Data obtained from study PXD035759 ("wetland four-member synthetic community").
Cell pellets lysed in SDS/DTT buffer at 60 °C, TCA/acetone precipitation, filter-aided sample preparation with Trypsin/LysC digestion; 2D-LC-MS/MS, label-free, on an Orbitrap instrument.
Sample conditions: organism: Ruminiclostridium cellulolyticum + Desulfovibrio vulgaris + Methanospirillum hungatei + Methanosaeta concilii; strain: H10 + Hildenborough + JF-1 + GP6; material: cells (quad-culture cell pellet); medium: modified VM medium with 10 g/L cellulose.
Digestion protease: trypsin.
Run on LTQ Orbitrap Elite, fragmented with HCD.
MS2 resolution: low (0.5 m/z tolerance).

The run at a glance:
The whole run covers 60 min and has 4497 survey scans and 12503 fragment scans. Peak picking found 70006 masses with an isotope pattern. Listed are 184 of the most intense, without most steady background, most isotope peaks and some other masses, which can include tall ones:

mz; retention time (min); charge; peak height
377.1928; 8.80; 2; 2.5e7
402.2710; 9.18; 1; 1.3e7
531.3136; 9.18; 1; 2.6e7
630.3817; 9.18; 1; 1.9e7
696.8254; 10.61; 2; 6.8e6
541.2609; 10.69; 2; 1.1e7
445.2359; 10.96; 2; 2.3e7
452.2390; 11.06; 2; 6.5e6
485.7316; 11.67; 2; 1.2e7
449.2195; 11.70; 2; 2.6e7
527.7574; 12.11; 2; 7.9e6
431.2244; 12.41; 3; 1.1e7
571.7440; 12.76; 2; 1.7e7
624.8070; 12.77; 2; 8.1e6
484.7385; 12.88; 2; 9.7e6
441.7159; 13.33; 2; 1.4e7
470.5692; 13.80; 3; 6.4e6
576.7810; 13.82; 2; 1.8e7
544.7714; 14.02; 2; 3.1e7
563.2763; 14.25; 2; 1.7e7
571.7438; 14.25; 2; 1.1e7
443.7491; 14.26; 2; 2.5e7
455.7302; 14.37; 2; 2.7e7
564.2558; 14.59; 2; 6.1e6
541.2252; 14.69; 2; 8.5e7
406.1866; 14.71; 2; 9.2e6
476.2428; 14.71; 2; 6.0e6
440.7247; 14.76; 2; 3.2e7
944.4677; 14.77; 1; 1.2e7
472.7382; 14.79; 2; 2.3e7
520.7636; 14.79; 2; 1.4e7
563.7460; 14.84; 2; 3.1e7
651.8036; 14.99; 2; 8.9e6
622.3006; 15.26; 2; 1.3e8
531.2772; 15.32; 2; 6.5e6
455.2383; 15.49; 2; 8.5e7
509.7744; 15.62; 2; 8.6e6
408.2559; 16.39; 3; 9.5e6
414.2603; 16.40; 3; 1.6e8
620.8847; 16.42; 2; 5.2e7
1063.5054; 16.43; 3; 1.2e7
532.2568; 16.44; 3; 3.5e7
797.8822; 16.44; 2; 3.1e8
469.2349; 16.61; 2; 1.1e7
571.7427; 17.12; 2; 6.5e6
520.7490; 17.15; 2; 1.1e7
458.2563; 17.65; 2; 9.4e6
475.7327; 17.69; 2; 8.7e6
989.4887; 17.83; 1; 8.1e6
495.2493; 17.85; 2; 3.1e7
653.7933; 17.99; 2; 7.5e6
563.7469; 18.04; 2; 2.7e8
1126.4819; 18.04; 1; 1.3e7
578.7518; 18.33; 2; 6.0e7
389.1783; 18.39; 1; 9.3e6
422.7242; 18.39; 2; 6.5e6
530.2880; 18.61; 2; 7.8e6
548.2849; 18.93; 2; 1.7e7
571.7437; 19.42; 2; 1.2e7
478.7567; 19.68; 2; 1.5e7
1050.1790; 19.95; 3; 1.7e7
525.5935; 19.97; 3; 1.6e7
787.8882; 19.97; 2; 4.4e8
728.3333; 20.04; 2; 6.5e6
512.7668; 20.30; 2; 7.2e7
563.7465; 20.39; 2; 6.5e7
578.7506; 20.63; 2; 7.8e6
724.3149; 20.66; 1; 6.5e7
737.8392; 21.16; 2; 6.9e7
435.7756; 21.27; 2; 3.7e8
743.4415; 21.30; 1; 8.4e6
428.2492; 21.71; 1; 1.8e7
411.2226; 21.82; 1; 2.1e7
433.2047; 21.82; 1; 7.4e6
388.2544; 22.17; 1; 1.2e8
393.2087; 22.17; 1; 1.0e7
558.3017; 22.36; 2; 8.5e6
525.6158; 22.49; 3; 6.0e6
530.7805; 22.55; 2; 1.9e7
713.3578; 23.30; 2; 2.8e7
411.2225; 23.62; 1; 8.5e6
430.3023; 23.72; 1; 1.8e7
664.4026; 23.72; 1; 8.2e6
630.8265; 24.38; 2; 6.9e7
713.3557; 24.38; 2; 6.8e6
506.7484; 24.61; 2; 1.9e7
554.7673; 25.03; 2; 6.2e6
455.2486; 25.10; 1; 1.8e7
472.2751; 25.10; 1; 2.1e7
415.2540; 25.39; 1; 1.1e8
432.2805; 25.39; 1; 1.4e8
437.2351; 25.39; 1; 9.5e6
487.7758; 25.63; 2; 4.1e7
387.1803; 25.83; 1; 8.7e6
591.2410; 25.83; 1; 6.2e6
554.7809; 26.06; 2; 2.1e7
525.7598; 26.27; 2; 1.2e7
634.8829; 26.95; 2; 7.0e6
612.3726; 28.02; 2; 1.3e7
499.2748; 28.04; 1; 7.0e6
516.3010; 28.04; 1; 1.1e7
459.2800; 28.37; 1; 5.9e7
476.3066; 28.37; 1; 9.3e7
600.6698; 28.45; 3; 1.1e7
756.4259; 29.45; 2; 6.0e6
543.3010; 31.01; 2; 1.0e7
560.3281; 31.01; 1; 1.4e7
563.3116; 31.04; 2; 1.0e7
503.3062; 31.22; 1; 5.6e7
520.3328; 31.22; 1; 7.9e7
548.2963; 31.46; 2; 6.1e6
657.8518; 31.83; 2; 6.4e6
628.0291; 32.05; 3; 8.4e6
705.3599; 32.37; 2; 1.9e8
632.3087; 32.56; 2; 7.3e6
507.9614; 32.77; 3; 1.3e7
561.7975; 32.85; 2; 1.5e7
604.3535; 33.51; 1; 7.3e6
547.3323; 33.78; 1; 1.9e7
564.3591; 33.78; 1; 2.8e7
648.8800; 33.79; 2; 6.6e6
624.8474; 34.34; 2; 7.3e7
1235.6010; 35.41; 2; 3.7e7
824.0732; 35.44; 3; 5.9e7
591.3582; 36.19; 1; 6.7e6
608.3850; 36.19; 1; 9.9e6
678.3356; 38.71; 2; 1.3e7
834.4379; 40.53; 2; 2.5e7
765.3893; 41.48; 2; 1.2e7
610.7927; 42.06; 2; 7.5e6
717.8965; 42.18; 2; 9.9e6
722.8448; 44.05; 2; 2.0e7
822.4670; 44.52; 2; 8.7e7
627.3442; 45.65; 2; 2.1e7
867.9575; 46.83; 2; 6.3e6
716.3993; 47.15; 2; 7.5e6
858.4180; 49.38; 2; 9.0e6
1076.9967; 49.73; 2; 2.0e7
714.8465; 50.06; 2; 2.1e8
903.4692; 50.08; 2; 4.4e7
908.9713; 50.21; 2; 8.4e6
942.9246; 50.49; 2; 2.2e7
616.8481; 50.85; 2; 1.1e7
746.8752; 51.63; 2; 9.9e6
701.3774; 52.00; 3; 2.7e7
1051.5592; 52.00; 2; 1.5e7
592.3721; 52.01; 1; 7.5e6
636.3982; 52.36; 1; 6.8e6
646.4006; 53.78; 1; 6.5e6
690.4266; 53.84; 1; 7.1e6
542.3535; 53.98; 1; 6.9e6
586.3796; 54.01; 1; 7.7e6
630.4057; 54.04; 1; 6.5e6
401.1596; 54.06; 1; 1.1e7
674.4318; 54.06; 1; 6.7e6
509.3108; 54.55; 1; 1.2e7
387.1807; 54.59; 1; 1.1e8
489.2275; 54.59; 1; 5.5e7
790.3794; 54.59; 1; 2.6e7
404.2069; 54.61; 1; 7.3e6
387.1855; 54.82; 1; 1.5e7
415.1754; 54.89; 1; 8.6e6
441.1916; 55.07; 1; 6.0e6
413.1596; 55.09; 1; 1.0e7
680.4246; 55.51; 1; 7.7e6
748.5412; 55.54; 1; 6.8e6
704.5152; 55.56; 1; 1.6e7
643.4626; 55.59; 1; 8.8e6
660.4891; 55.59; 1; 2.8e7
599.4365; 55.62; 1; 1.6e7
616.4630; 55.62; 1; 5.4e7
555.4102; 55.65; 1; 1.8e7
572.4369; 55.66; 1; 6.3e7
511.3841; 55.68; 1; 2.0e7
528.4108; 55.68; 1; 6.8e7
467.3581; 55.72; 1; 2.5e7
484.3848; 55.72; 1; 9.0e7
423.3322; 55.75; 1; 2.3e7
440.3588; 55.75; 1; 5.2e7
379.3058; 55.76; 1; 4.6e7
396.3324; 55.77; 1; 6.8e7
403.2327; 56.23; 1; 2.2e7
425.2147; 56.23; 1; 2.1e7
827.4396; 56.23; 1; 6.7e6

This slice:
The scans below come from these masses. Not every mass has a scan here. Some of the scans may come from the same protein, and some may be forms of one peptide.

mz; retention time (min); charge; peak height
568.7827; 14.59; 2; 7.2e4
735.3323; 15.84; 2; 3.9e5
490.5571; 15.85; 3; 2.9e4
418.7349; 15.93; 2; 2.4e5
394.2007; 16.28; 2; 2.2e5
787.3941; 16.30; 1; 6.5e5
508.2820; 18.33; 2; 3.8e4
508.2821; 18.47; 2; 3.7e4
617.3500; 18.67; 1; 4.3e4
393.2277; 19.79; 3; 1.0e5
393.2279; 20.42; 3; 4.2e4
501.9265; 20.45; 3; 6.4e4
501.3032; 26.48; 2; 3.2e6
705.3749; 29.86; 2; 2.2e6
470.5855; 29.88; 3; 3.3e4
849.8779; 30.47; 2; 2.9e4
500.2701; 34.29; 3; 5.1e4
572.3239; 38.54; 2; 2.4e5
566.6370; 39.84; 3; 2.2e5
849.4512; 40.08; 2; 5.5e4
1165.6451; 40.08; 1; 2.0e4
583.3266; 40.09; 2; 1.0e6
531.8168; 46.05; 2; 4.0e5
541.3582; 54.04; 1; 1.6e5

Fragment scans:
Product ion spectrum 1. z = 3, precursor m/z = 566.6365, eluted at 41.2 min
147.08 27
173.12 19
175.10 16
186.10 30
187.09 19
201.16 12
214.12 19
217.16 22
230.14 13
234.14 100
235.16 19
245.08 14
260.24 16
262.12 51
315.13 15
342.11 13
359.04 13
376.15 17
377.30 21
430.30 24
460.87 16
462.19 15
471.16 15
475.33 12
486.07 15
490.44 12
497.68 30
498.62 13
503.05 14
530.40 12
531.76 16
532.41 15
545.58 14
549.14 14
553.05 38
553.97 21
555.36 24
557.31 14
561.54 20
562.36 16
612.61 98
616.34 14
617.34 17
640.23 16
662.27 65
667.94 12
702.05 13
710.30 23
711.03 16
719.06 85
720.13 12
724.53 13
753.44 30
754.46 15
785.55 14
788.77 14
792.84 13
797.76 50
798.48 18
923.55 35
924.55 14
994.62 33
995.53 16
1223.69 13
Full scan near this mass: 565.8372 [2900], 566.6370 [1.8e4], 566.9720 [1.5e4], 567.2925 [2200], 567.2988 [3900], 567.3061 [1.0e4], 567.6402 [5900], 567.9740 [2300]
Best candidate: NFNVTQAGIHADGLLK, confident, 99%
Annotation:
147.08	y1
234.14	a2
245.08	b2-NH3
260.24	y2
262.12	b2
376.15	b3
377.30	y7++
430.30	y4
462.19	y9++
475.33	b4
497.68	y10++
553.05	y11-H2O++
612.61	y12++
616.34	y6
662.27	y13++
711.03	b14-H2O++
719.06	y14++
753.44	y7
754.46	y7 13C
923.55	y9
924.55	y9 13C
994.62	y10
995.53	y10 13C
1223.69	y12

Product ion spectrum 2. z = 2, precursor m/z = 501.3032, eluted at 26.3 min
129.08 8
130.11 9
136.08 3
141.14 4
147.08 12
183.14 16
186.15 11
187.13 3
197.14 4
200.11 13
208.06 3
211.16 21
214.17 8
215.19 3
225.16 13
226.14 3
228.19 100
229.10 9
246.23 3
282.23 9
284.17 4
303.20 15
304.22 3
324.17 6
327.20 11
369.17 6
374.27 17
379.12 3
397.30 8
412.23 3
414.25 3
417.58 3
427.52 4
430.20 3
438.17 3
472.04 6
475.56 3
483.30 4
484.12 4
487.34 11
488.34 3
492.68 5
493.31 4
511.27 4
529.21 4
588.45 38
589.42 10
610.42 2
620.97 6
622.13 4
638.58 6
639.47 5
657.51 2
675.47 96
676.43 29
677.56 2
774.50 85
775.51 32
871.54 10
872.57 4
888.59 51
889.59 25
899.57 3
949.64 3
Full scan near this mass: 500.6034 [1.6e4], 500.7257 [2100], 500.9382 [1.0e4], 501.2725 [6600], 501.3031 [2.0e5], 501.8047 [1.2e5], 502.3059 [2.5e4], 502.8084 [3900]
Best candidate: INVSTIAGVK, confident, 99%
Annotation:
129.08	y1-H2O
130.11	y1-NH3
147.08	y1
200.11	a2
211.16	b2-NH3
228.19	b2
246.23	y2
303.20	y3
327.20	b3
374.27	y4
397.30	b4-NH3
414.25	b4
487.34	y5
488.34	y5 13C
588.45	y6
589.42	y6 13C
610.42	b6-H2O
657.51	y7-H2O
675.47	y7
676.43	y7 13C
774.50	y8
775.51	y8 13C
871.54	y9-NH3
872.57	y9-NH3 13C
888.59	y9
889.59	y9 13C

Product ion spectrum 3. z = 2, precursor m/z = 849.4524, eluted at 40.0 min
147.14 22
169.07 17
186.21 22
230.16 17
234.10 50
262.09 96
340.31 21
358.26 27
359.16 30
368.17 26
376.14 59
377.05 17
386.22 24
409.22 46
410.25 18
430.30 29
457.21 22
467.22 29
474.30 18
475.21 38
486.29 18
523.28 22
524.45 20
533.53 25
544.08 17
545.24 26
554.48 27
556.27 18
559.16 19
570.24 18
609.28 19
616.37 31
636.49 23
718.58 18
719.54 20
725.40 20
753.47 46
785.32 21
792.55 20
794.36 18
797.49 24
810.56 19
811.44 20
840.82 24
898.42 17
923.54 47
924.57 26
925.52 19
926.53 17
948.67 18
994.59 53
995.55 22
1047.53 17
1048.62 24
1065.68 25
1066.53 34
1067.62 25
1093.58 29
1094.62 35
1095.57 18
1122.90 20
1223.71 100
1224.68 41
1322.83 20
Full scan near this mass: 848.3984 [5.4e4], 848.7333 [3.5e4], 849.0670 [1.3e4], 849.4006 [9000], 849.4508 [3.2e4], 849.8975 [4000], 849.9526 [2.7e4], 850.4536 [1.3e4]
Same neutral mass as scan 1, in a different charge state. Recurring here: that scan's b4, y1, y4, y6, y7, y9, y10 and y12.
Best candidate: NFNVTQAGIHADGLLK, confident, 99%
Annotation:
147.14	y1
234.10	a2
262.09	b2
359.16	b3-NH3
376.14	b3
377.05	b3 13C
430.30	y4
457.21	b4-H2O
475.21	b4
545.24	y5
559.16	b5-NH3
616.37	y6
753.47	y7
792.55	y15++
923.54	y9
924.57	y9 13C
994.59	y10
995.55	y10 13C
1223.71	y12
1224.68	y12 13C
1322.83	y13

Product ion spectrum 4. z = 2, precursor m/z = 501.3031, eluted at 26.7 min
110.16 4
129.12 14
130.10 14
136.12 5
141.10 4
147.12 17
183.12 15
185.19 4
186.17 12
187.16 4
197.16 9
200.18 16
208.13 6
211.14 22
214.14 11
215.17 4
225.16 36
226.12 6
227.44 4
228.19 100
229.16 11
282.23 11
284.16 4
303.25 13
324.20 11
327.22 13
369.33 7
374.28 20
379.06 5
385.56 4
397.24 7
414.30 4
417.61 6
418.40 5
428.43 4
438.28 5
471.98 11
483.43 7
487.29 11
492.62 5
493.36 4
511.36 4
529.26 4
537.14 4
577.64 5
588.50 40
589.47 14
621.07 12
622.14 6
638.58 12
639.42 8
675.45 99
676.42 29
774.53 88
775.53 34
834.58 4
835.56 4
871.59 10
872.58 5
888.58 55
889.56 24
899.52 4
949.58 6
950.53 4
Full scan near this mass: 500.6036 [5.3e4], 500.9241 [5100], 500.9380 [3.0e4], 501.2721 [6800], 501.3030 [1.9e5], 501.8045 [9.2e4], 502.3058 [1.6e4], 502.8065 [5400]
The same precursor as scan 2 and at about the same time. Shared peaks include that scan's y1, y3, y4, y5, y6, y7, y8 and y9.
Best candidate: INVSTIAGVK, confident, 99%
Annotation:
129.12	y1-H2O
147.12	y1
200.18	a2
211.14	b2-NH3
228.19	b2
303.25	y3
327.22	b3
374.28	y4
397.24	b4-NH3
414.30	b4
487.29	y5
588.50	y6
589.47	y6 13C
675.45	y7
676.42	y7 13C
774.53	y8
775.53	y8 13C
871.59	y9-NH3
872.58	y9-NH3 13C
888.58	y9
889.56	y9 13C

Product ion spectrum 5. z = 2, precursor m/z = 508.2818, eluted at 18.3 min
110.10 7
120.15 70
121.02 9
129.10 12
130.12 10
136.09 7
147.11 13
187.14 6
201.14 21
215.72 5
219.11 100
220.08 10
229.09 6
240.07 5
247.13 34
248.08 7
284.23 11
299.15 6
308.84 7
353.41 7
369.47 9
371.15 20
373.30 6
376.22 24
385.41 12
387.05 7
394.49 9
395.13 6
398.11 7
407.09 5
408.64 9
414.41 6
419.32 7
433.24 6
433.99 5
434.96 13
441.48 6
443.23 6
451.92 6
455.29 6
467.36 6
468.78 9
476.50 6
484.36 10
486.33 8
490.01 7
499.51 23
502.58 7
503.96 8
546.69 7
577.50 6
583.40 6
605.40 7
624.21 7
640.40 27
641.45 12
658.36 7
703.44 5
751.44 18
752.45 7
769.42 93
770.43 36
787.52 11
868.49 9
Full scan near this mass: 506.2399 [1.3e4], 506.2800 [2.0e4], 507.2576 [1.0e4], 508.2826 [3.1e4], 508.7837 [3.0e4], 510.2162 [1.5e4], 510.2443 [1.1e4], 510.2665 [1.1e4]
Best candidate: FVEGVLSHK, confident, 99%
Annotation:
110.10	H immonium
129.10	y1-H2O
147.11	y1
219.11	a2
229.09	b2-H2O
247.13	b2
284.23	y2
371.15	y3
376.22	b3
385.41	y7++
433.24	b4
434.96	y8++
467.36	y4-NH3
484.36	y4
499.51	precursor-H2O++
583.40	y5
640.40	y6
641.45	y6 13C
751.44	y7-H2O
769.42	y7
770.43	y7 13C
868.49	y8

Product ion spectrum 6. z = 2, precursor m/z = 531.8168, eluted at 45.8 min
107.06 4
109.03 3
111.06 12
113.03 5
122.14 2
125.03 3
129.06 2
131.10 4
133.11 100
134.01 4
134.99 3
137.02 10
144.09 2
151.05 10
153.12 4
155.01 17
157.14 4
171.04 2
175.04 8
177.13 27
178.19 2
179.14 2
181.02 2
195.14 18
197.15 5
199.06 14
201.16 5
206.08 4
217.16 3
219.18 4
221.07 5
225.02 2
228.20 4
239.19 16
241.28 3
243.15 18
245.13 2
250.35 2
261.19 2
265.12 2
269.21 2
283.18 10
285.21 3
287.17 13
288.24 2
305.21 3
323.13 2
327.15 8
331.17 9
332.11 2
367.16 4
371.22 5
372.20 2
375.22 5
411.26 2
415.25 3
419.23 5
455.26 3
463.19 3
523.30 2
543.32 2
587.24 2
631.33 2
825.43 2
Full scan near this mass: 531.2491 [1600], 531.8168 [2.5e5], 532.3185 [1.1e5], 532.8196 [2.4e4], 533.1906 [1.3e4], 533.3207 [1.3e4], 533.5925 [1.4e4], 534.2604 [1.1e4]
Best candidate: unknown

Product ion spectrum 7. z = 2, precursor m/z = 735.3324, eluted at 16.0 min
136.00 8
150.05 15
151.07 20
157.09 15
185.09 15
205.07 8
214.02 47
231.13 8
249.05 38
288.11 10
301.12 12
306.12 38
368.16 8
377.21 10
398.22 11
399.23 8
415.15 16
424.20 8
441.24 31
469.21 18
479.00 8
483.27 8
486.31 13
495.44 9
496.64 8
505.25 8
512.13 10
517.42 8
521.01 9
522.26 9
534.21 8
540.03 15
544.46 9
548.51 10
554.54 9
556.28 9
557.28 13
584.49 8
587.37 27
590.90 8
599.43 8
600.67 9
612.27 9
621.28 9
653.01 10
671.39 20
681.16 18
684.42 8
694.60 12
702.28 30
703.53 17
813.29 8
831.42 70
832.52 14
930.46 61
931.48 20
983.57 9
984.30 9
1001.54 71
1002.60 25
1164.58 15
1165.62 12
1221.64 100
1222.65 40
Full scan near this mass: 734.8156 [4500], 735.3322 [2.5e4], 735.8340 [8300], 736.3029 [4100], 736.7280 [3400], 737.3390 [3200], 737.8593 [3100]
Best candidate: TM[+15.9949]GYAVEDTANGPK, confident, 99%
Annotation:
136.00	Y immonium
231.13	b2-H2O
249.05	b2
288.11	b3-H2O
301.12	y3
306.12	b3
398.22	y4-NH3
415.15	y4
441.24	a4
469.21	b4
486.31	y5
512.13	a5
522.26	b5-H2O
587.37	y6
621.28	b6-H2O
684.42	y7-H2O
702.28	y7
831.42	y8
832.52	y8 13C
930.46	y9
931.48	y9 13C
984.30	b9
1001.54	y10
1002.60	y10 13C
1164.58	y11
1165.62	y11 13C
1221.64	y12
1222.65	y12 13C

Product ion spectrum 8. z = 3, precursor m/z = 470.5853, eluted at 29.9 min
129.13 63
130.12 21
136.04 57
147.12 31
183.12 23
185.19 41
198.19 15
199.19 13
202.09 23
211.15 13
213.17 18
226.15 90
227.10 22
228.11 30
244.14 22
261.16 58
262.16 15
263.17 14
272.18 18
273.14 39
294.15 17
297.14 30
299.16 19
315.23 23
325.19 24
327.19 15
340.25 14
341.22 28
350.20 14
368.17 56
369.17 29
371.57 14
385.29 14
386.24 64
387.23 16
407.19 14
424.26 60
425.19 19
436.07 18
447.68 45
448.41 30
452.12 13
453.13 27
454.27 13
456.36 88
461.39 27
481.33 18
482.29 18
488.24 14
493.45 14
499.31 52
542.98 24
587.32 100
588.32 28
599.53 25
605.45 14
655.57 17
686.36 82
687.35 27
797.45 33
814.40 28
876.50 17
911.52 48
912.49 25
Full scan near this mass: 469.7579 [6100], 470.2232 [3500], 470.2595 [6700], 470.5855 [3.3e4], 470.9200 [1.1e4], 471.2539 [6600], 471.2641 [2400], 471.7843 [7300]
Best candidate: LNSAIPQVYYNK, confident, 99%
Annotation:
129.13	y1-H2O
136.04	Y immonium
147.12	y1
211.15	b2-NH3
228.11	b2
244.14	y2-NH3
261.16	y2
294.15	y4++
297.14	b3-H2O
299.16	b6++
315.23	b3
368.17	b4-H2O
386.24	b4
387.23	b4 13C
407.19	y3-NH3
424.26	y3
425.19	y3 13C
456.36	y7++
481.33	b5-H2O
499.31	b5
587.32	y4
588.32	y4 13C
686.36	y5
687.35	y5 13C
814.40	y6
911.52	y7
912.49	y7 13C

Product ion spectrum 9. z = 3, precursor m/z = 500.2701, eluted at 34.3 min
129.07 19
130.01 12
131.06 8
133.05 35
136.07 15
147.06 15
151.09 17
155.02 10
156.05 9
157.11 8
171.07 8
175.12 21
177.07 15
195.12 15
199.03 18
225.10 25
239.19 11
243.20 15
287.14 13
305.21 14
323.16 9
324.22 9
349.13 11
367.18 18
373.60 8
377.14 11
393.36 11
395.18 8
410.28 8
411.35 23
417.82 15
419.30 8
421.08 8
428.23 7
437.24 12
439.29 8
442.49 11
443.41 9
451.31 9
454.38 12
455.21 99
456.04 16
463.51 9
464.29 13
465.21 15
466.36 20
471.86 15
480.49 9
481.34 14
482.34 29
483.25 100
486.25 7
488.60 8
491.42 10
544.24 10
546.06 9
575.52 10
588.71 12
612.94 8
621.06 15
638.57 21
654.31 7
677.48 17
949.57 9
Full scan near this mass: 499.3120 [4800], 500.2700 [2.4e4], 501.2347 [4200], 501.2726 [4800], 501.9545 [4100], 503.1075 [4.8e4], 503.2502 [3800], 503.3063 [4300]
Best candidate: no confident match

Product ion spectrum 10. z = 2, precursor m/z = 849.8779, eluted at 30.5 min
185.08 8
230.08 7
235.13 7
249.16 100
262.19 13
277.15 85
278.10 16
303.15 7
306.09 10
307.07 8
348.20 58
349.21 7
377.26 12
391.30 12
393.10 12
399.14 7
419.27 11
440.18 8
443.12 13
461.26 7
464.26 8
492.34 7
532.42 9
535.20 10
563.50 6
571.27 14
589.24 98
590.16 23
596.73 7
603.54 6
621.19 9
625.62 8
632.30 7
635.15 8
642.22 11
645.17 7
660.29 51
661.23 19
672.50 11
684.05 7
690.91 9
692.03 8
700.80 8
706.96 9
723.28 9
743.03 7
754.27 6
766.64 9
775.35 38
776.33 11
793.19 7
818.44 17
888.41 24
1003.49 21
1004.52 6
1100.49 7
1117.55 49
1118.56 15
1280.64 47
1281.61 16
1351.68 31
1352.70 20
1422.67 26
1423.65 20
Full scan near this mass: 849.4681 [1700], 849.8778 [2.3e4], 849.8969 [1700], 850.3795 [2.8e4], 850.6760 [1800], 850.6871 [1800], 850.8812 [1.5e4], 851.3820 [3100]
Best candidate: YLAAYNDIDAPDDDK, confident, 99%
Annotation:
249.16	a2
262.19	y2
277.15	b2
348.20	b3
377.26	y3
391.30	a4
419.27	b4
492.34	y4
571.27	y5-H2O
589.24	y5
590.16	y5 13C
660.29	y6
661.23	y6 13C
775.35	y7
776.33	y7 13C
888.41	y8
1003.49	y9
1004.52	y9 13C
1100.49	y10-NH3
1117.55	y10
1118.56	y10 13C
1280.64	y11
1281.61	y11 13C
1351.68	y12
1352.70	y12 13C
1422.67	y13
1423.65	y13 13C

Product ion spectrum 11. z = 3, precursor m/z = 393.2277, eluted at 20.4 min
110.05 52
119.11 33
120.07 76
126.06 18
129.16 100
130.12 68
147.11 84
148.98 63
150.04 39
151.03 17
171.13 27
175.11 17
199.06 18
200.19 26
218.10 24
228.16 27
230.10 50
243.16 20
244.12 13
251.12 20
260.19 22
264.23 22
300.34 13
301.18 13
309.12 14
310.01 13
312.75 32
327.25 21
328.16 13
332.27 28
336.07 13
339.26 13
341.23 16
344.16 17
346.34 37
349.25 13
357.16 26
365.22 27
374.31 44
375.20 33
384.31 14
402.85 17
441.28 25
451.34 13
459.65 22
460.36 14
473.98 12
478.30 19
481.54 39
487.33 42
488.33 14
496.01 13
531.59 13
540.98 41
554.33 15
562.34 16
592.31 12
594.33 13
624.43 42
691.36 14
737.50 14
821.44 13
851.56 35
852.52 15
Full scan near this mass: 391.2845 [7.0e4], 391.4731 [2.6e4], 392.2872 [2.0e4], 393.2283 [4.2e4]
Best candidate: PTQNLHINLK, confident, 99%
Annotation:
110.05	H immonium
129.16	y1-H2O
147.11	y1
171.13	a2
199.06	b2
243.16	y2-NH3
260.19	y2
312.75	y5++
327.25	b3
346.34	b6++
374.31	y3
402.85	b7++
441.28	b4
487.33	y4
488.33	y4 13C
540.98	y9++
554.33	b5
624.43	y5
691.36	b6
737.50	y6
851.56	y7
852.52	y7 13C

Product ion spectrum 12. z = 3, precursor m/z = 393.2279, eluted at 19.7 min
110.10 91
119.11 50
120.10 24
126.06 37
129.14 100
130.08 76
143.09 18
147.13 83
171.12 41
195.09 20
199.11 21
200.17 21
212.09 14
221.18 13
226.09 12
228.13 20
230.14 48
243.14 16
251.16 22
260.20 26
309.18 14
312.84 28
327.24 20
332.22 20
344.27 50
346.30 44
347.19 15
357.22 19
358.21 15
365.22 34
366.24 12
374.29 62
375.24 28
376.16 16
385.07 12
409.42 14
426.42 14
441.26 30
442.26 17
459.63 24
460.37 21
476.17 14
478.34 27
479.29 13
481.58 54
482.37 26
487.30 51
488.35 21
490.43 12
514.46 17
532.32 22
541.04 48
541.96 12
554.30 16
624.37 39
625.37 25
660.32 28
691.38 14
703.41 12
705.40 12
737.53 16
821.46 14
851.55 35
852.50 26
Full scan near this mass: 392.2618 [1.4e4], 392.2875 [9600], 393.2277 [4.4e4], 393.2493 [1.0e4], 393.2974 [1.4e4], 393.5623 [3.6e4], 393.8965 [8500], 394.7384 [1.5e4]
Same precursor as scan 11. Shared peaks include that scan's y2, y3, y4, y5, y5++, y6, y7 and y9++.
Best candidate: PTQNLHINLK, confident, 99%
Annotation:
110.10	H immonium
129.14	y1-H2O
147.13	y1
171.12	a2
199.11	b2
243.14	y2-NH3
260.20	y2
309.18	b3-H2O
312.84	y5++
327.24	b3 or y8+++
346.30	b6++
357.22	y3-NH3
374.29	y3
426.42	y7++
441.26	b4
487.30	y4
488.35	y4 13C
490.43	y8++
541.04	y9++
554.30	b5
624.37	y5
691.38	b6
737.53	y6
851.55	y7

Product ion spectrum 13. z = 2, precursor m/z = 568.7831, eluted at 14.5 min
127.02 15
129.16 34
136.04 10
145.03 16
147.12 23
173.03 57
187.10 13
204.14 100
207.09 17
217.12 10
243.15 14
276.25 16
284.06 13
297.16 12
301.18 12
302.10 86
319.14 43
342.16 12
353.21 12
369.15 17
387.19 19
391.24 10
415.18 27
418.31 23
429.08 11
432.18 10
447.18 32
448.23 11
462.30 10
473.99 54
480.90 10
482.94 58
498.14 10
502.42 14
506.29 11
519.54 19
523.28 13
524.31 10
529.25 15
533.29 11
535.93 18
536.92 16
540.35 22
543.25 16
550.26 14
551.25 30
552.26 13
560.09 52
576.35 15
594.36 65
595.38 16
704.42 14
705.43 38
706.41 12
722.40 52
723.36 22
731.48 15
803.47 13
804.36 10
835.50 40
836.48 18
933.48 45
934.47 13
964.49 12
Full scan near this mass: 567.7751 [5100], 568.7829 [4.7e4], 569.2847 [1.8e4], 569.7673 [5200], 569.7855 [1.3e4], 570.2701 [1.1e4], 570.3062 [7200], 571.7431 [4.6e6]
Best candidate: EGNEIGVFSGK, tentative, 45%; FLDNSGAIDGK, doubtful, 25%; something unlisted, doubtful, 30%
Annotation (best match):
129.16	y1-H2O
147.12	y1
187.10	b2
204.14	y2
284.06	b3-NH3
301.18	b3
543.25	b5
560.09	precursor-H2O++
576.35	y6-H2O
594.36	y6
595.38	y6 13C
836.48	y8
933.48	b9
934.47	b9 13C

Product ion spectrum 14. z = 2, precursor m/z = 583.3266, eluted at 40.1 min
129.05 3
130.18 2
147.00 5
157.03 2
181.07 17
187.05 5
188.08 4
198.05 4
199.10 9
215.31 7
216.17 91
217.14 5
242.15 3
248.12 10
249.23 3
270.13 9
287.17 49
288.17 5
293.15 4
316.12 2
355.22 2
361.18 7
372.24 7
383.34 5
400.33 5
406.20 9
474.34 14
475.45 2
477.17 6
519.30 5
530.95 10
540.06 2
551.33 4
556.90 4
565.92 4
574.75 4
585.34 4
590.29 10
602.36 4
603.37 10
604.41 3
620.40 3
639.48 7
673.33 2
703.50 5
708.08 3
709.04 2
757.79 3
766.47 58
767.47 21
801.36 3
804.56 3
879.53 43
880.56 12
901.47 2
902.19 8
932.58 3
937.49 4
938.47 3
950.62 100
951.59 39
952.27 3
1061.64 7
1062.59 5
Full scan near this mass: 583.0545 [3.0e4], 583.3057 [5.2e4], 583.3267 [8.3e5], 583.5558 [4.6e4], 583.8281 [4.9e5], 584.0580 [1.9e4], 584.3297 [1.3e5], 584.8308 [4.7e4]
Best candidate: SQAIYELLTK, confident, 99%
Annotation:
129.05	y1-H2O
147.00	y1
198.05	b2-H2O
199.10	b2-NH3
216.17	b2
248.12	y2
270.13	b3-NH3
287.17	b3
361.18	y3
372.24	a4
383.34	b4-NH3
400.33	b4
474.34	y4
475.45	y4 13C
530.95	y9-H2O++
585.34	y5-H2O
603.37	y5
604.41	y5 13C
766.47	y6
767.47	y6 13C
879.53	y7
880.56	y7 13C
901.47	b8-NH3
932.58	y8-H2O
950.62	y8
951.59	y8 13C
1061.64	y9-NH3
1062.59	y9-NH3 13C

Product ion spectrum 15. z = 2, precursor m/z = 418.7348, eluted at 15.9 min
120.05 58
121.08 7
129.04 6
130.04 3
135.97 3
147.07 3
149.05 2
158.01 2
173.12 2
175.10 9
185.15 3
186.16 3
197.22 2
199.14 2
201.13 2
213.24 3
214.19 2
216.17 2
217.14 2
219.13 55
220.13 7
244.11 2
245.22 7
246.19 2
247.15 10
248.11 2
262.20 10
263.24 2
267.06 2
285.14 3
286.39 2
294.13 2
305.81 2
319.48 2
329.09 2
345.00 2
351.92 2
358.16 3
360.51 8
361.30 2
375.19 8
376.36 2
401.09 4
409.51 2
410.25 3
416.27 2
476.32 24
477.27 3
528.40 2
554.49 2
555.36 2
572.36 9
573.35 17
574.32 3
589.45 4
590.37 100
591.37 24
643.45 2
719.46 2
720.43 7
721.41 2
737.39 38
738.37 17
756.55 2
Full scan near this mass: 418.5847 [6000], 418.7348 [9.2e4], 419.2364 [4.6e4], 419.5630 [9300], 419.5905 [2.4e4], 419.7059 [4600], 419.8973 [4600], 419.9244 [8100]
Best candidate: VFNTLSR, confident, 99%
Annotation:
120.05	F immonium
175.10	y1
219.13	a2
245.22	y2-NH3
247.15	b2
262.20	y2
358.16	y3-NH3
375.19	y3
376.36	y3 13C
476.32	y4
477.27	y4 13C
572.36	y5-H2O
573.35	y5-NH3
574.32	y5-NH3 13C
590.37	y5
591.37	y5 13C
719.46	y6-H2O
720.43	y6-NH3
721.41	y6-NH3 13C
737.39	y6
738.37	y6 13C

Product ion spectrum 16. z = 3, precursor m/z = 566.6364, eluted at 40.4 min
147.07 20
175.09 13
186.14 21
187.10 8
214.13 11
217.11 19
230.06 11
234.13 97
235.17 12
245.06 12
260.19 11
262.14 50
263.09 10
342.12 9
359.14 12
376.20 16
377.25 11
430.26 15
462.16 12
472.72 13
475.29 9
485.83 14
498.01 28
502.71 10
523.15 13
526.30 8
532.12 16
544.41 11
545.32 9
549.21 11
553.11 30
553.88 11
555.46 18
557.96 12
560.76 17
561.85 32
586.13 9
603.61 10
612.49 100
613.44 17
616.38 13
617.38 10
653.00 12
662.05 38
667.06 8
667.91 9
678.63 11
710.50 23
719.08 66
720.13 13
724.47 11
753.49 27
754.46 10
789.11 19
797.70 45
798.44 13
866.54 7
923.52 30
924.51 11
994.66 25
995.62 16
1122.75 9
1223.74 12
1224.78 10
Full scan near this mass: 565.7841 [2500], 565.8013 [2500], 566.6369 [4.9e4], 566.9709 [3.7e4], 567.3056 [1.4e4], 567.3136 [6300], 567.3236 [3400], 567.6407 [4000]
Same precursor as scan 1. The peaks in common include that scan's y9, y9++, y10, y10++, y12, y12++, y13++ and y14++.
Best candidate: NFNVTQAGIHADGLLK, confident, 99%
Annotation:
147.07	y1
234.13	a2
245.06	b2-NH3
260.19	y2
262.14	b2
359.14	b3-NH3
376.20	b3
430.26	y4
462.16	y9++
475.29	b4
498.01	y10++
545.32	y5
560.76	precursor-H2O+++
561.85	y11++
612.49	y12++
616.38	y6
653.00	y13-H2O++
662.05	y13++
719.08	y14++
753.49	y7
754.46	y7 13C
866.54	y8
923.52	y9
924.51	y9 13C
994.66	y10
995.62	y10 13C
1122.75	y11
1223.74	y12
1224.78	y12 13C

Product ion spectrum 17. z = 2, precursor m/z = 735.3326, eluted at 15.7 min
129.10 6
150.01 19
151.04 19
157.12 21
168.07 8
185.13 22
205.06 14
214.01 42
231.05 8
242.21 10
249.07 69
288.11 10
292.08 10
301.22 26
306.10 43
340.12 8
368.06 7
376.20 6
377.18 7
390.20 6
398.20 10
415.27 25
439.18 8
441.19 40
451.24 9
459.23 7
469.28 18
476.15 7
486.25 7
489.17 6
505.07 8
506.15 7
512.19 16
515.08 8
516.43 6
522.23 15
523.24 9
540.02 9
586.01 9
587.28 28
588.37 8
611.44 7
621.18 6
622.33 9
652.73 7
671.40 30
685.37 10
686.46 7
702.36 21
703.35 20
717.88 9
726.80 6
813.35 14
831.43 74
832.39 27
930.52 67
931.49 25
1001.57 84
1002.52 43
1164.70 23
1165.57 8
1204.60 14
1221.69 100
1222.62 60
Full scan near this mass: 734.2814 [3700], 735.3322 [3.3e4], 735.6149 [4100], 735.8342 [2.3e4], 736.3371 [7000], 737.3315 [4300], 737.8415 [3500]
The same precursor as scan 7 and at about the same time. Shared peaks include that scan's y5, y6, y7, y8, y9, y10, y11 and y12.
Best candidate: TM[+15.9949]GYAVEDTANGPK, confident, 99%
Annotation:
129.10	y1-H2O
231.05	b2-H2O
249.07	b2
288.11	b3-H2O
301.22	y3
306.10	b3
398.20	y4-NH3
415.27	y4
441.19	a4
451.24	b4-H2O
469.28	b4 or y5-NH3
486.25	y5
512.19	a5
522.23	b5-H2O
587.28	y6
588.37	y6 13C
621.18	b6-H2O
622.33	b6-NH3
702.36	y7
813.35	y8-H2O
831.43	y8
832.39	y8 13C
930.52	y9
931.49	y9 13C
1001.57	y10
1002.52	y10 13C
1164.70	y11
1165.57	y11 13C
1204.60	y12-NH3
1221.69	y12
1222.62	y12 13C

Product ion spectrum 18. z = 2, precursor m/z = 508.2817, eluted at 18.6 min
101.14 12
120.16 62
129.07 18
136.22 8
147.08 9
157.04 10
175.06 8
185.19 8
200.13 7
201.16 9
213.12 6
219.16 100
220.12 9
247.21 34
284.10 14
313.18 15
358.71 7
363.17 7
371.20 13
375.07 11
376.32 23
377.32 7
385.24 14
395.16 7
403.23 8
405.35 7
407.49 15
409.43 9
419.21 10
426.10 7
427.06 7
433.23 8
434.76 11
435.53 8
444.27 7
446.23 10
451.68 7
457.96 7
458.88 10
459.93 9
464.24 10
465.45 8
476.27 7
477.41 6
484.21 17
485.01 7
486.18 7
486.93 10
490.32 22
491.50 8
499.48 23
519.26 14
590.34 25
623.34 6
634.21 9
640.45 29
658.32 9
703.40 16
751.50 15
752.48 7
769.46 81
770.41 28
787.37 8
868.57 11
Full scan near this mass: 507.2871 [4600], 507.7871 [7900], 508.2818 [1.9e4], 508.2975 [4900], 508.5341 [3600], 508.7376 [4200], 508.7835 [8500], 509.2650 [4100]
The same precursor as scan 5 and at about the same time. The peaks in common include that scan's y2, y3, y4, y6, y7, y7++, y8 and y8++.
Best candidate: FVEGVLSHK, confident, 99%
Annotation:
129.07	y1-H2O
147.08	y1
219.16	a2
247.21	b2
284.10	y2
371.20	y3
376.32	b3
377.32	b3 13C
385.24	y7++
405.35	a4
433.23	b4
434.76	y8++
484.21	y4
485.01	y4 13C
499.48	precursor-H2O++
623.34	y6-NH3
640.45	y6
751.50	y7-H2O
769.46	y7
770.41	y7 13C
868.57	y8

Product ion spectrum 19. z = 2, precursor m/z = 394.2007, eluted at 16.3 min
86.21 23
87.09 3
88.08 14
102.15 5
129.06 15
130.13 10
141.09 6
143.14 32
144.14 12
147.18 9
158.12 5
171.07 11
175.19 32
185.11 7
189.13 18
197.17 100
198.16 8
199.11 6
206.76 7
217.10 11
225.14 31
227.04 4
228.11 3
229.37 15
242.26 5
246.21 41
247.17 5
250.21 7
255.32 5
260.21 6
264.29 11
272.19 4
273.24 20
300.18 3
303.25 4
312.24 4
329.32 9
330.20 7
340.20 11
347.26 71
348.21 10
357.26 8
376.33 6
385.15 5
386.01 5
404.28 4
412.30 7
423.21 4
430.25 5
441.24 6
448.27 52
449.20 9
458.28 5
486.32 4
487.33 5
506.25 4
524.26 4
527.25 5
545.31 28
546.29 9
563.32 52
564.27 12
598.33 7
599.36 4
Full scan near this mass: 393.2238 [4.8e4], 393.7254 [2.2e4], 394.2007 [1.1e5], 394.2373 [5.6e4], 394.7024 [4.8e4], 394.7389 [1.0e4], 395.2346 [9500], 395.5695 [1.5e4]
Best candidate: [-17.0265]-QLDTTAR, confident, 99%
Annotation:
86.21	L/I immonium
158.12	y1-NH3
175.19	y1
197.17	a2
225.14	b2
246.21	y2
312.24	a3
329.32	y3-H2O
340.20	b3
347.26	y3
423.21	b4-H2O
430.25	y4-H2O
441.24	b4
448.27	y4
449.20	y4 13C
524.26	b5-H2O
545.31	y5-H2O
563.32	y5
564.27	y5 13C

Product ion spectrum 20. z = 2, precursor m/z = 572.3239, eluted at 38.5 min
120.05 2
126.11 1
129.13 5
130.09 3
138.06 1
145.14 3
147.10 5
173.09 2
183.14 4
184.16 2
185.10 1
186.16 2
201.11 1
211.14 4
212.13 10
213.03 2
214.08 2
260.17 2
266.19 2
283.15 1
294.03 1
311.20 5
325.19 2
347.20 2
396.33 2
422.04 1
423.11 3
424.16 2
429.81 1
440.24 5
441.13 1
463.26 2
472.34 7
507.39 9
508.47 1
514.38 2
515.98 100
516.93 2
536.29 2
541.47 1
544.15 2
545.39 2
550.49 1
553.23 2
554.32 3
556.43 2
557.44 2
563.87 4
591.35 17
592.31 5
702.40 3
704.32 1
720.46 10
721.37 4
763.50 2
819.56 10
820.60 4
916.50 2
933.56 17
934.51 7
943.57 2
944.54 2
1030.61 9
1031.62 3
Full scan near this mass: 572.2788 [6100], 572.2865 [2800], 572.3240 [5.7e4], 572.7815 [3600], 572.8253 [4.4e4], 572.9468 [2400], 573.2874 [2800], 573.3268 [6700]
Best candidate: IPNVEPFSLK, confident, 99%
Annotation:
129.13	y1-H2O
147.10	y1
183.14	a2
211.14	b2
325.19	b3
515.98	y9++
553.23	b5
591.35	y5
592.31	y5 13C
702.40	y6-H2O
720.46	y6
721.37	y6 13C
819.56	y7
820.60	y7 13C
933.56	y8
934.51	y8 13C
1030.61	y9
1031.62	y9 13C

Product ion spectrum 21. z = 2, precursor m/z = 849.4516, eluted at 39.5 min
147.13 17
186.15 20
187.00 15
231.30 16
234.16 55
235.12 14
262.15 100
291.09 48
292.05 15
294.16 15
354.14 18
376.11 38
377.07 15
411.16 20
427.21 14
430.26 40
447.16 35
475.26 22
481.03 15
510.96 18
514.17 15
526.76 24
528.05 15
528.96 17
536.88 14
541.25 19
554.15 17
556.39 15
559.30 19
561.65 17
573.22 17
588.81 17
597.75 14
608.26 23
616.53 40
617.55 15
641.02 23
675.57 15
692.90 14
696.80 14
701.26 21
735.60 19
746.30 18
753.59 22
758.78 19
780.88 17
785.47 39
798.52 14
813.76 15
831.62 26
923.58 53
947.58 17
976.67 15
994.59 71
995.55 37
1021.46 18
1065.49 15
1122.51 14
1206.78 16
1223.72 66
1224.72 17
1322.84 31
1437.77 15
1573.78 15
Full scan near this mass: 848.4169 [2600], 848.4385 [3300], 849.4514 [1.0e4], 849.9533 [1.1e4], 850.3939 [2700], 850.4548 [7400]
The same neutral mass as scan 1, at another charge, but 2 min earlier. The peaks in common include scan 1's b4, y1, y4, y6, y7, y9, y10 and y12.
Best candidate: NFNVTQAGIHADGLLK, confident, 99%
Annotation:
147.13	y1
234.16	a2
262.15	b2
376.11	b3
430.26	y4
475.26	b4
559.30	b5-NH3
616.53	y6
617.55	y6 13C
753.59	y7
923.58	y9
994.59	y10
995.55	y10 13C
1065.49	b10-NH3
1223.72	y12
1224.72	y12 13C
1322.84	y13

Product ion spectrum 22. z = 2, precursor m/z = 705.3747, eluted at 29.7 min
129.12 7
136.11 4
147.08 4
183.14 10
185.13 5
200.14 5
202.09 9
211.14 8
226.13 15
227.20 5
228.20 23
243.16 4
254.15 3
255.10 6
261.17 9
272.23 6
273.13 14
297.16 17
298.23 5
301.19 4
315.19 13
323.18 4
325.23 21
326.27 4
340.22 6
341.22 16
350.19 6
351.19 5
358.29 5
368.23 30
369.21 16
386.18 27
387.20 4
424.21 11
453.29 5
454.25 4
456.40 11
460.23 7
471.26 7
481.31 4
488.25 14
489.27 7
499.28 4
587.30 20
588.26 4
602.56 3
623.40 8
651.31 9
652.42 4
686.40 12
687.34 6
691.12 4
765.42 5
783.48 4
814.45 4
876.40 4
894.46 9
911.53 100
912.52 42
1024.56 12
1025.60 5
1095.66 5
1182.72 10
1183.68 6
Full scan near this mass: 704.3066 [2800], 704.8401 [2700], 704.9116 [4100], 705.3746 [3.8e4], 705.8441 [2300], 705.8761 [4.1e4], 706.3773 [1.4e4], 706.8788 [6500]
Same neutral mass as scan 8, at another charge and at about the same time. The peaks in common include scan 8's y1, y2, y3, y4, y5, y6, y7 and y7++.
Best candidate: LNSAIPQVYYNK, confident, 99%
Annotation:
129.12	y1-H2O
136.11	Y immonium
147.08	y1
200.14	a2
211.14	b2-NH3
228.20	b2
243.16	y2-H2O
261.17	y2
297.16	b3-H2O
315.19	b3
358.29	a4
368.23	b4-H2O
386.18	b4
387.20	b4 13C
424.21	y3
456.40	y7++
471.26	a5
481.31	b5-H2O
499.28	b5
587.30	y4
588.26	y4 13C
686.40	y5
687.34	y5 13C
814.45	y6
894.46	y7-NH3
911.53	y7
912.52	y7 13C
1024.56	y8
1025.60	y8 13C
1095.66	y9
1182.72	y10
1183.68	y10 13C

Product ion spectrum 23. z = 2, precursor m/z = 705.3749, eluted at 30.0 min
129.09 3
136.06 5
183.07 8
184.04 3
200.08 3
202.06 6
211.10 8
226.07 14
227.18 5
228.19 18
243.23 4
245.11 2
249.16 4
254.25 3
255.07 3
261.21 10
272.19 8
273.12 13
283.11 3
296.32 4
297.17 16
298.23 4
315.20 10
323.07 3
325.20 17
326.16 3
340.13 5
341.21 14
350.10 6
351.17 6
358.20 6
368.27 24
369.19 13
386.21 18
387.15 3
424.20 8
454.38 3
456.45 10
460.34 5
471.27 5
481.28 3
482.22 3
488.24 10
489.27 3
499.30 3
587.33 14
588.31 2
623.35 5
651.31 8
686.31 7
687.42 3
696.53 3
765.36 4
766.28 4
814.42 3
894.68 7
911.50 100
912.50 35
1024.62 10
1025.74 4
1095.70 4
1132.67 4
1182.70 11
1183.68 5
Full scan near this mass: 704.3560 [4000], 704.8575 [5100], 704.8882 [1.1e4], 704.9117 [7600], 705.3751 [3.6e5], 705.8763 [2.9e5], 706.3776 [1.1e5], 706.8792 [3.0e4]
Same precursor as scan 22 and at about the same time. Recurring here: scan 22's y4, y5, y6, y7, y7++, y8, y9 and y10.
Best candidate: LNSAIPQVYYNK, confident, 99%
Annotation:
129.09	y1-H2O
136.06	Y immonium
200.08	a2
211.10	b2-NH3
228.19	b2
243.23	y2-H2O
261.21	y2
297.17	b3-H2O
315.20	b3
358.20	a4
368.27	b4-H2O
386.21	b4
387.15	b4 13C
424.20	y3
456.45	y7++
471.27	a5
481.28	b5-H2O
499.30	b5
587.33	y4
588.31	y4 13C
686.31	y5
687.42	y5 13C
814.42	y6
911.50	y7
912.50	y7 13C
1024.62	y8
1025.74	y8 13C
1095.70	y9
1132.67	b10-NH3
1182.70	y10
1183.68	y10 13C

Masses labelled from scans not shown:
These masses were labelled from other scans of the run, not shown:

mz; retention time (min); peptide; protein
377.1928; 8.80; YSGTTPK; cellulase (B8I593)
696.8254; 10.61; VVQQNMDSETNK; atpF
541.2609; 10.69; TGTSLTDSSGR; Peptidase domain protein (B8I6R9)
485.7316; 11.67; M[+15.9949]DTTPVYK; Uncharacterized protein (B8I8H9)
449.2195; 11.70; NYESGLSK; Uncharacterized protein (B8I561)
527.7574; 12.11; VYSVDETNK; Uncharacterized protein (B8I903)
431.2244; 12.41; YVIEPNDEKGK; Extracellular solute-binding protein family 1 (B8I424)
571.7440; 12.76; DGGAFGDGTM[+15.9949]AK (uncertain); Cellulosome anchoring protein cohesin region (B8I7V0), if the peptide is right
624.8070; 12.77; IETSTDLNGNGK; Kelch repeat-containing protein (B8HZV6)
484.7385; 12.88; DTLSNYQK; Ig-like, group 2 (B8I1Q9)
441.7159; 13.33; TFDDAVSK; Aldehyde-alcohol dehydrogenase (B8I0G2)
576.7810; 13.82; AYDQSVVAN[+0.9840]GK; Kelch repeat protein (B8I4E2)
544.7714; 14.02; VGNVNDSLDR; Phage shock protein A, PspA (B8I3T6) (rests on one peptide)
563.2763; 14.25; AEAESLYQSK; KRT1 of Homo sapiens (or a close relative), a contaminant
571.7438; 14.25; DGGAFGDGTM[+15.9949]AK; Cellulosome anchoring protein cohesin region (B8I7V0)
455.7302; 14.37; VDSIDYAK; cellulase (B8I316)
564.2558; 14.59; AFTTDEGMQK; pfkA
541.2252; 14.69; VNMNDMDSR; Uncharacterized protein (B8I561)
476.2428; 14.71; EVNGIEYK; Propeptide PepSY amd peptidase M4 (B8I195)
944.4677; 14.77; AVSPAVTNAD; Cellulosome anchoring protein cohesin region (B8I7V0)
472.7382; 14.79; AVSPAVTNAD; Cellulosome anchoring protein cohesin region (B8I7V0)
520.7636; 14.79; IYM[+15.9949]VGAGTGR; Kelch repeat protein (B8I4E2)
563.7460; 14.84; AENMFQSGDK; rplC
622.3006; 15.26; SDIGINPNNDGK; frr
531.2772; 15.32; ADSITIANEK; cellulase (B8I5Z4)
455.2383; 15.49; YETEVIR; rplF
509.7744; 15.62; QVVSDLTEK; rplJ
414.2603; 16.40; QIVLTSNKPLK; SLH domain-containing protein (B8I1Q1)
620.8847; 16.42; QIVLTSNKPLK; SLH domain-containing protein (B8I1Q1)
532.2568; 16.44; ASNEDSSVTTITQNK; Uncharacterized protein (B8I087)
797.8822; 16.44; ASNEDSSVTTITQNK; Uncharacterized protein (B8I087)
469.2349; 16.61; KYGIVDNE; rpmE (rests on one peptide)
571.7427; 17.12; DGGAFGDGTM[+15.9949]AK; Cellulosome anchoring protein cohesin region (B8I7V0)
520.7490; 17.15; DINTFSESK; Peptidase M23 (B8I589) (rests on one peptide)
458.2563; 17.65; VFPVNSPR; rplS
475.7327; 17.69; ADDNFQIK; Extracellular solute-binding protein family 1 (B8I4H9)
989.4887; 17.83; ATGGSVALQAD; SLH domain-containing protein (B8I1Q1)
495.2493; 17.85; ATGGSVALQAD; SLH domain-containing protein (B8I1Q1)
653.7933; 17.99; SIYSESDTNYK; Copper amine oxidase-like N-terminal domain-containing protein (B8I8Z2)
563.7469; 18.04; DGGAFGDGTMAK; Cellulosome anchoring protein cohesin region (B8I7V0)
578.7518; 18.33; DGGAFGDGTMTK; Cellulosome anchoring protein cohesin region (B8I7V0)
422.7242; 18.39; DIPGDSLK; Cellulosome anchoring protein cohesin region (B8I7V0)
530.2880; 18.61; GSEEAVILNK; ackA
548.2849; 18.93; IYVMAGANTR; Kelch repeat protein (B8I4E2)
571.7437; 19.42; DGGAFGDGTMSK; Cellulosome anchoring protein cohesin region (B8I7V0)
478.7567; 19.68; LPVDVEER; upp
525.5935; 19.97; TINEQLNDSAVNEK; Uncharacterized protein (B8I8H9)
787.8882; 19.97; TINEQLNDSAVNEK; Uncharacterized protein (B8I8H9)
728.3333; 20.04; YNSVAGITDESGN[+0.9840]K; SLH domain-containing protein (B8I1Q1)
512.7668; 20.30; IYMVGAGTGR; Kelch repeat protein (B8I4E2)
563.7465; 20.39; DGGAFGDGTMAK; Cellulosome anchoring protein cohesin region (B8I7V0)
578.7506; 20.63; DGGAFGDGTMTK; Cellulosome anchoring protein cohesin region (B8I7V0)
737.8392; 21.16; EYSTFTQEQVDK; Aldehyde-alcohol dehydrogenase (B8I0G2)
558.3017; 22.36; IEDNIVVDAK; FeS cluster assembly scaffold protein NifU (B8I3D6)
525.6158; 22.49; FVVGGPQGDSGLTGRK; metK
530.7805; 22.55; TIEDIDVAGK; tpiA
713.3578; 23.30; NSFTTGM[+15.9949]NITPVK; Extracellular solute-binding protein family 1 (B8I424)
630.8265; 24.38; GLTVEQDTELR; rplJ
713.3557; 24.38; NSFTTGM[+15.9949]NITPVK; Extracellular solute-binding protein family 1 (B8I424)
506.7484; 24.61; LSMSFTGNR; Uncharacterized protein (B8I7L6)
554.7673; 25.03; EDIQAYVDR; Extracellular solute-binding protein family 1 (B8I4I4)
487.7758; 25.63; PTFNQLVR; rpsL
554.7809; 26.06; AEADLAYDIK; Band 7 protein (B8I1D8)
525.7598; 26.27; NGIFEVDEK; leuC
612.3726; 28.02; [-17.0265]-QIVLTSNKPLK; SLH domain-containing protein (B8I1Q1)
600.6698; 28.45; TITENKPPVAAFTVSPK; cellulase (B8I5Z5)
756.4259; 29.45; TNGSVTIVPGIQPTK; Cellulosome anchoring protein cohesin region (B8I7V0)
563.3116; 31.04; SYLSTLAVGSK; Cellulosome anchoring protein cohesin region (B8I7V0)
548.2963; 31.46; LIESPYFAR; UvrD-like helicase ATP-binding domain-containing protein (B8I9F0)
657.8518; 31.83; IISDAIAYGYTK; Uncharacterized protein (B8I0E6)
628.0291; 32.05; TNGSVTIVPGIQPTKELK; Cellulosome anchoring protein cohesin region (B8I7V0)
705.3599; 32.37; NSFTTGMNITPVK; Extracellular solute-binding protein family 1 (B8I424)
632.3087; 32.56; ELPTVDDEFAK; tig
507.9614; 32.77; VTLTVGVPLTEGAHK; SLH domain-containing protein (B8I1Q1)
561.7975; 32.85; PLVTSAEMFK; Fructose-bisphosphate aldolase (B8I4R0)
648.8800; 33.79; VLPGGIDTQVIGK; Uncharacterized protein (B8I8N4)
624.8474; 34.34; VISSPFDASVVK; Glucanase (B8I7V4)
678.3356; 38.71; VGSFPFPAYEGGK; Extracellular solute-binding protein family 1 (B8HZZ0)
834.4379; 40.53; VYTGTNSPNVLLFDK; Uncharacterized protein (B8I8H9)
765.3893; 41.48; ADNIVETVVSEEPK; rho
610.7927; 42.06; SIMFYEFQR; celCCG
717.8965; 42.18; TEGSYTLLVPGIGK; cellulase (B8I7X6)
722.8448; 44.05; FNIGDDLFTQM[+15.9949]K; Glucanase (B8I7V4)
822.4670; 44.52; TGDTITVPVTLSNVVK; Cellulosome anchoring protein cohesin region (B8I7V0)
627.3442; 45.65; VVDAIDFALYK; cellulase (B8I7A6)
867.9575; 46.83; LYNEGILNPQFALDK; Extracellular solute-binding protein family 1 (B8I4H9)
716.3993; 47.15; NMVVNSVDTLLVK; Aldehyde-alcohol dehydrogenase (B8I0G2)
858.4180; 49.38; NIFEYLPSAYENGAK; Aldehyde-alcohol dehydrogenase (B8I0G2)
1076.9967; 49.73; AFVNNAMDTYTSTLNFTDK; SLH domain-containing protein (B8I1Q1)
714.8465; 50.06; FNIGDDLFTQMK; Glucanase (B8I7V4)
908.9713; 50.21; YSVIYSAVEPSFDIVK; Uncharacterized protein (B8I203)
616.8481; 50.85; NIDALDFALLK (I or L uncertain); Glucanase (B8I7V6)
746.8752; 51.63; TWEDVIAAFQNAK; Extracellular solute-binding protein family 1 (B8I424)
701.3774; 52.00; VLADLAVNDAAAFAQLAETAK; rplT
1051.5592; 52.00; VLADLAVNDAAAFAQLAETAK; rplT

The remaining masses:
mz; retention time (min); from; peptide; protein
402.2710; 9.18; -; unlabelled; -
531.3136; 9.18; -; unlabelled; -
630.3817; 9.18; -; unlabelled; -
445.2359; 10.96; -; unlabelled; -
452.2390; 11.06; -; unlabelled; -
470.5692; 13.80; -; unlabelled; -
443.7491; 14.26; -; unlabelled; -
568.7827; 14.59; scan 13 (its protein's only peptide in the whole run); EGNEIGVFSGK (only a guess); Chromosomal protein MC1c (F4C0T1), if the peptide is right (rests on one peptide)
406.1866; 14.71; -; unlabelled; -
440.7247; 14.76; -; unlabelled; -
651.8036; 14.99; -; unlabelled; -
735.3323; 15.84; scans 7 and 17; TM[+15.9949]GYAVEDTANGPK; cysS
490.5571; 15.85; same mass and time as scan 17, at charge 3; TM[+15.9949]GYAVEDTANGPK; cysS
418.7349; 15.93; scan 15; VFNTLSR; cysS
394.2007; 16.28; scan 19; [-17.0265]-QLDTTAR; trpB
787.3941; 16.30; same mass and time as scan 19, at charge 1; [-17.0265]-QLDTTAR; trpB
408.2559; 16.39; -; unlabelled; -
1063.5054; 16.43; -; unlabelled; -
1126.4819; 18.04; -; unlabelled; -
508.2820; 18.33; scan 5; FVEGVLSHK; cysS
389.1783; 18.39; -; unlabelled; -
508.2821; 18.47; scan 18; FVEGVLSHK; cysS
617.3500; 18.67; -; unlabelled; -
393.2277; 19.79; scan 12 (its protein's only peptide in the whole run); PTQNLHINLK; Cell envelope-related transcriptional attenuator (B8I7C2) (rests on one peptide)
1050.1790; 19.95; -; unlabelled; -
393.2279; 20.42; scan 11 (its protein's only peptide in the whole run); PTQNLHINLK; Cell envelope-related transcriptional attenuator (B8I7C2) (rests on one peptide)
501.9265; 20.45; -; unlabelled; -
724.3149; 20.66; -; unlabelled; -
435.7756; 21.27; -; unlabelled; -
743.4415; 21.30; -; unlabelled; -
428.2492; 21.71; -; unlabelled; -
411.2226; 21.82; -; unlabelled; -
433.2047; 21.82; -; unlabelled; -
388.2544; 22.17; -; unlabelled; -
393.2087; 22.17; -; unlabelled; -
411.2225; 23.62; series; likely an ethoxylated polymer, in a series 44.026 Da apart in neutral mass; -
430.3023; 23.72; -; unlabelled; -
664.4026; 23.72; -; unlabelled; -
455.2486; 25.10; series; likely an ethoxylated polymer, in a series 44.026 Da apart in neutral mass; -
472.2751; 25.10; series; likely an ethoxylated polymer, in a series 44.026 Da apart in neutral mass; -
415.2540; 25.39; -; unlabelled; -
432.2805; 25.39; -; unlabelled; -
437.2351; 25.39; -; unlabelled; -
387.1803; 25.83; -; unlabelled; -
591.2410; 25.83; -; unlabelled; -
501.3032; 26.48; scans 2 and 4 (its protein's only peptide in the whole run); INVSTIAGVK; Collagenase and related protease-like protein (B8I9E2) (rests on one peptide)
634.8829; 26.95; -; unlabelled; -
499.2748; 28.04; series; likely an ethoxylated polymer, in a series 44.026 Da apart in neutral mass; -
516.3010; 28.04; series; likely an ethoxylated polymer, in a series 44.026 Da apart in neutral mass; -
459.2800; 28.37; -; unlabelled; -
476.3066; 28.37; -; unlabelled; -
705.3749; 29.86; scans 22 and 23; LNSAIPQVYYNK; trpB
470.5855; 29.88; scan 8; LNSAIPQVYYNK; trpB
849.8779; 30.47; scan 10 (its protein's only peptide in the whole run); YLAAYNDIDAPDDDK; ngr (rests on one peptide)
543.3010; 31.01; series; likely an ethoxylated polymer, in a series 44.026 Da apart in neutral mass; -
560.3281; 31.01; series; likely an ethoxylated polymer, in a series 44.026 Da apart in neutral mass; -
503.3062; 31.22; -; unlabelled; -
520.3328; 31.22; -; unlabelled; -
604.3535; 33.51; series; likely an ethoxylated polymer, in a series 44.026 Da apart in neutral mass; -
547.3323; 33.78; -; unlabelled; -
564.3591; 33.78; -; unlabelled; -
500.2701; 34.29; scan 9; unlabelled; -
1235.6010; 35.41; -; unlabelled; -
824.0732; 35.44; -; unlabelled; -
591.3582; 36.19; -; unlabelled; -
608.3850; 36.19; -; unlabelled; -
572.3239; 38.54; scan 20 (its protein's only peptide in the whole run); IPNVEPFSLK; pdxT (rests on one peptide)
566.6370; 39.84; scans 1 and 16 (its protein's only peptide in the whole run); NFNVTQAGIHADGLLK; Pyruvate carboxyltransferase (B8I486) (rests on one peptide)
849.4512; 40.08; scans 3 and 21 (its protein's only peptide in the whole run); NFNVTQAGIHADGLLK; Pyruvate carboxyltransferase (B8I486) (rests on one peptide)
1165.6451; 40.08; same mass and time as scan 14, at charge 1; SQAIYELLTK; cysS
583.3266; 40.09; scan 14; SQAIYELLTK; cysS
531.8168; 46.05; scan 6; unlabelled; -
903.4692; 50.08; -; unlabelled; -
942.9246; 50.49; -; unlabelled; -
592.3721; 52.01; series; likely an ethoxylated polymer, in a series 44.026 Da apart in neutral mass; -
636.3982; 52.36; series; likely an ethoxylated polymer, in a series 44.026 Da apart in neutral mass; -
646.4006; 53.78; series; likely an ethoxylated polymer, in a series 44.026 Da apart in neutral mass; -
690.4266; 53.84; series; likely an ethoxylated polymer, in a series 44.026 Da apart in neutral mass; -
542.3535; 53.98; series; likely an ethoxylated polymer, in a series 44.026 Da apart in neutral mass; -
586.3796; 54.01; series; likely an ethoxylated polymer, in a series 44.026 Da apart in neutral mass; -
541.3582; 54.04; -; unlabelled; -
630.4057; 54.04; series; likely an ethoxylated polymer, in a series 44.026 Da apart in neutral mass; -
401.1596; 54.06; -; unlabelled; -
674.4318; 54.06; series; likely an ethoxylated polymer, in a series 44.026 Da apart in neutral mass; -
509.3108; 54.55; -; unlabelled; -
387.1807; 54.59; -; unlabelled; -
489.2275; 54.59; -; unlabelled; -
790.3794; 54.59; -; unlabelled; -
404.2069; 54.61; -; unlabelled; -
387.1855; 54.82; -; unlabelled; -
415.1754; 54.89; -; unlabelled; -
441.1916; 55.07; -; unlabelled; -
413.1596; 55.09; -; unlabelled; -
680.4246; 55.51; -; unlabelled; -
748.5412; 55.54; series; likely an ethoxylated polymer, in a series 44.026 Da apart in neutral mass; -
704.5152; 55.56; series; likely an ethoxylated polymer, in a series 44.026 Da apart in neutral mass; -
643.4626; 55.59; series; likely an ethoxylated polymer, in a series 44.026 Da apart in neutral mass; -
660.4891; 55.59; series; likely an ethoxylated polymer, in a series 44.026 Da apart in neutral mass; -
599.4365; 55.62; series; likely an ethoxylated polymer, in a series 44.026 Da apart in neutral mass; -
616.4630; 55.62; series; likely an ethoxylated polymer, in a series 44.026 Da apart in neutral mass; -
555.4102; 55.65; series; likely an ethoxylated polymer, in a series 44.026 Da apart in neutral mass; -
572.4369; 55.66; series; likely an ethoxylated polymer, in a series 44.026 Da apart in neutral mass; -
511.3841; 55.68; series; likely an ethoxylated polymer, in a series 44.026 Da apart in neutral mass; -
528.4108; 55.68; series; likely an ethoxylated polymer, in a series 44.026 Da apart in neutral mass; -
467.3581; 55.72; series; likely an ethoxylated polymer, in a series 44.026 Da apart in neutral mass; -
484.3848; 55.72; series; likely an ethoxylated polymer, in a series 44.026 Da apart in neutral mass; -
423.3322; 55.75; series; likely an ethoxylated polymer, in a series 44.026 Da apart in neutral mass; -
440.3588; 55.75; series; likely an ethoxylated polymer, in a series 44.026 Da apart in neutral mass; -
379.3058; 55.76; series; likely an ethoxylated polymer, in a series 44.026 Da apart in neutral mass; -
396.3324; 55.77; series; likely an ethoxylated polymer, in a series 44.026 Da apart in neutral mass; -
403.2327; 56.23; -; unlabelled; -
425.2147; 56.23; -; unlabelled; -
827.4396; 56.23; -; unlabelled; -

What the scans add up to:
- Scans 5, 7, 14, 15, 17 and 18: 4 peptides of Cysteine--tRNA ligase (cysS, B8I157). These scans cover residues 3-9, 329-337, 382-391 and 444-457 of its 461 residues.
- Scans 8, 19, 22 and 23: 2 peptides of Tryptophan synthase beta chain (trpB, B8I614). These scans cover residues 94-100 and 116-127 of its 454 residues.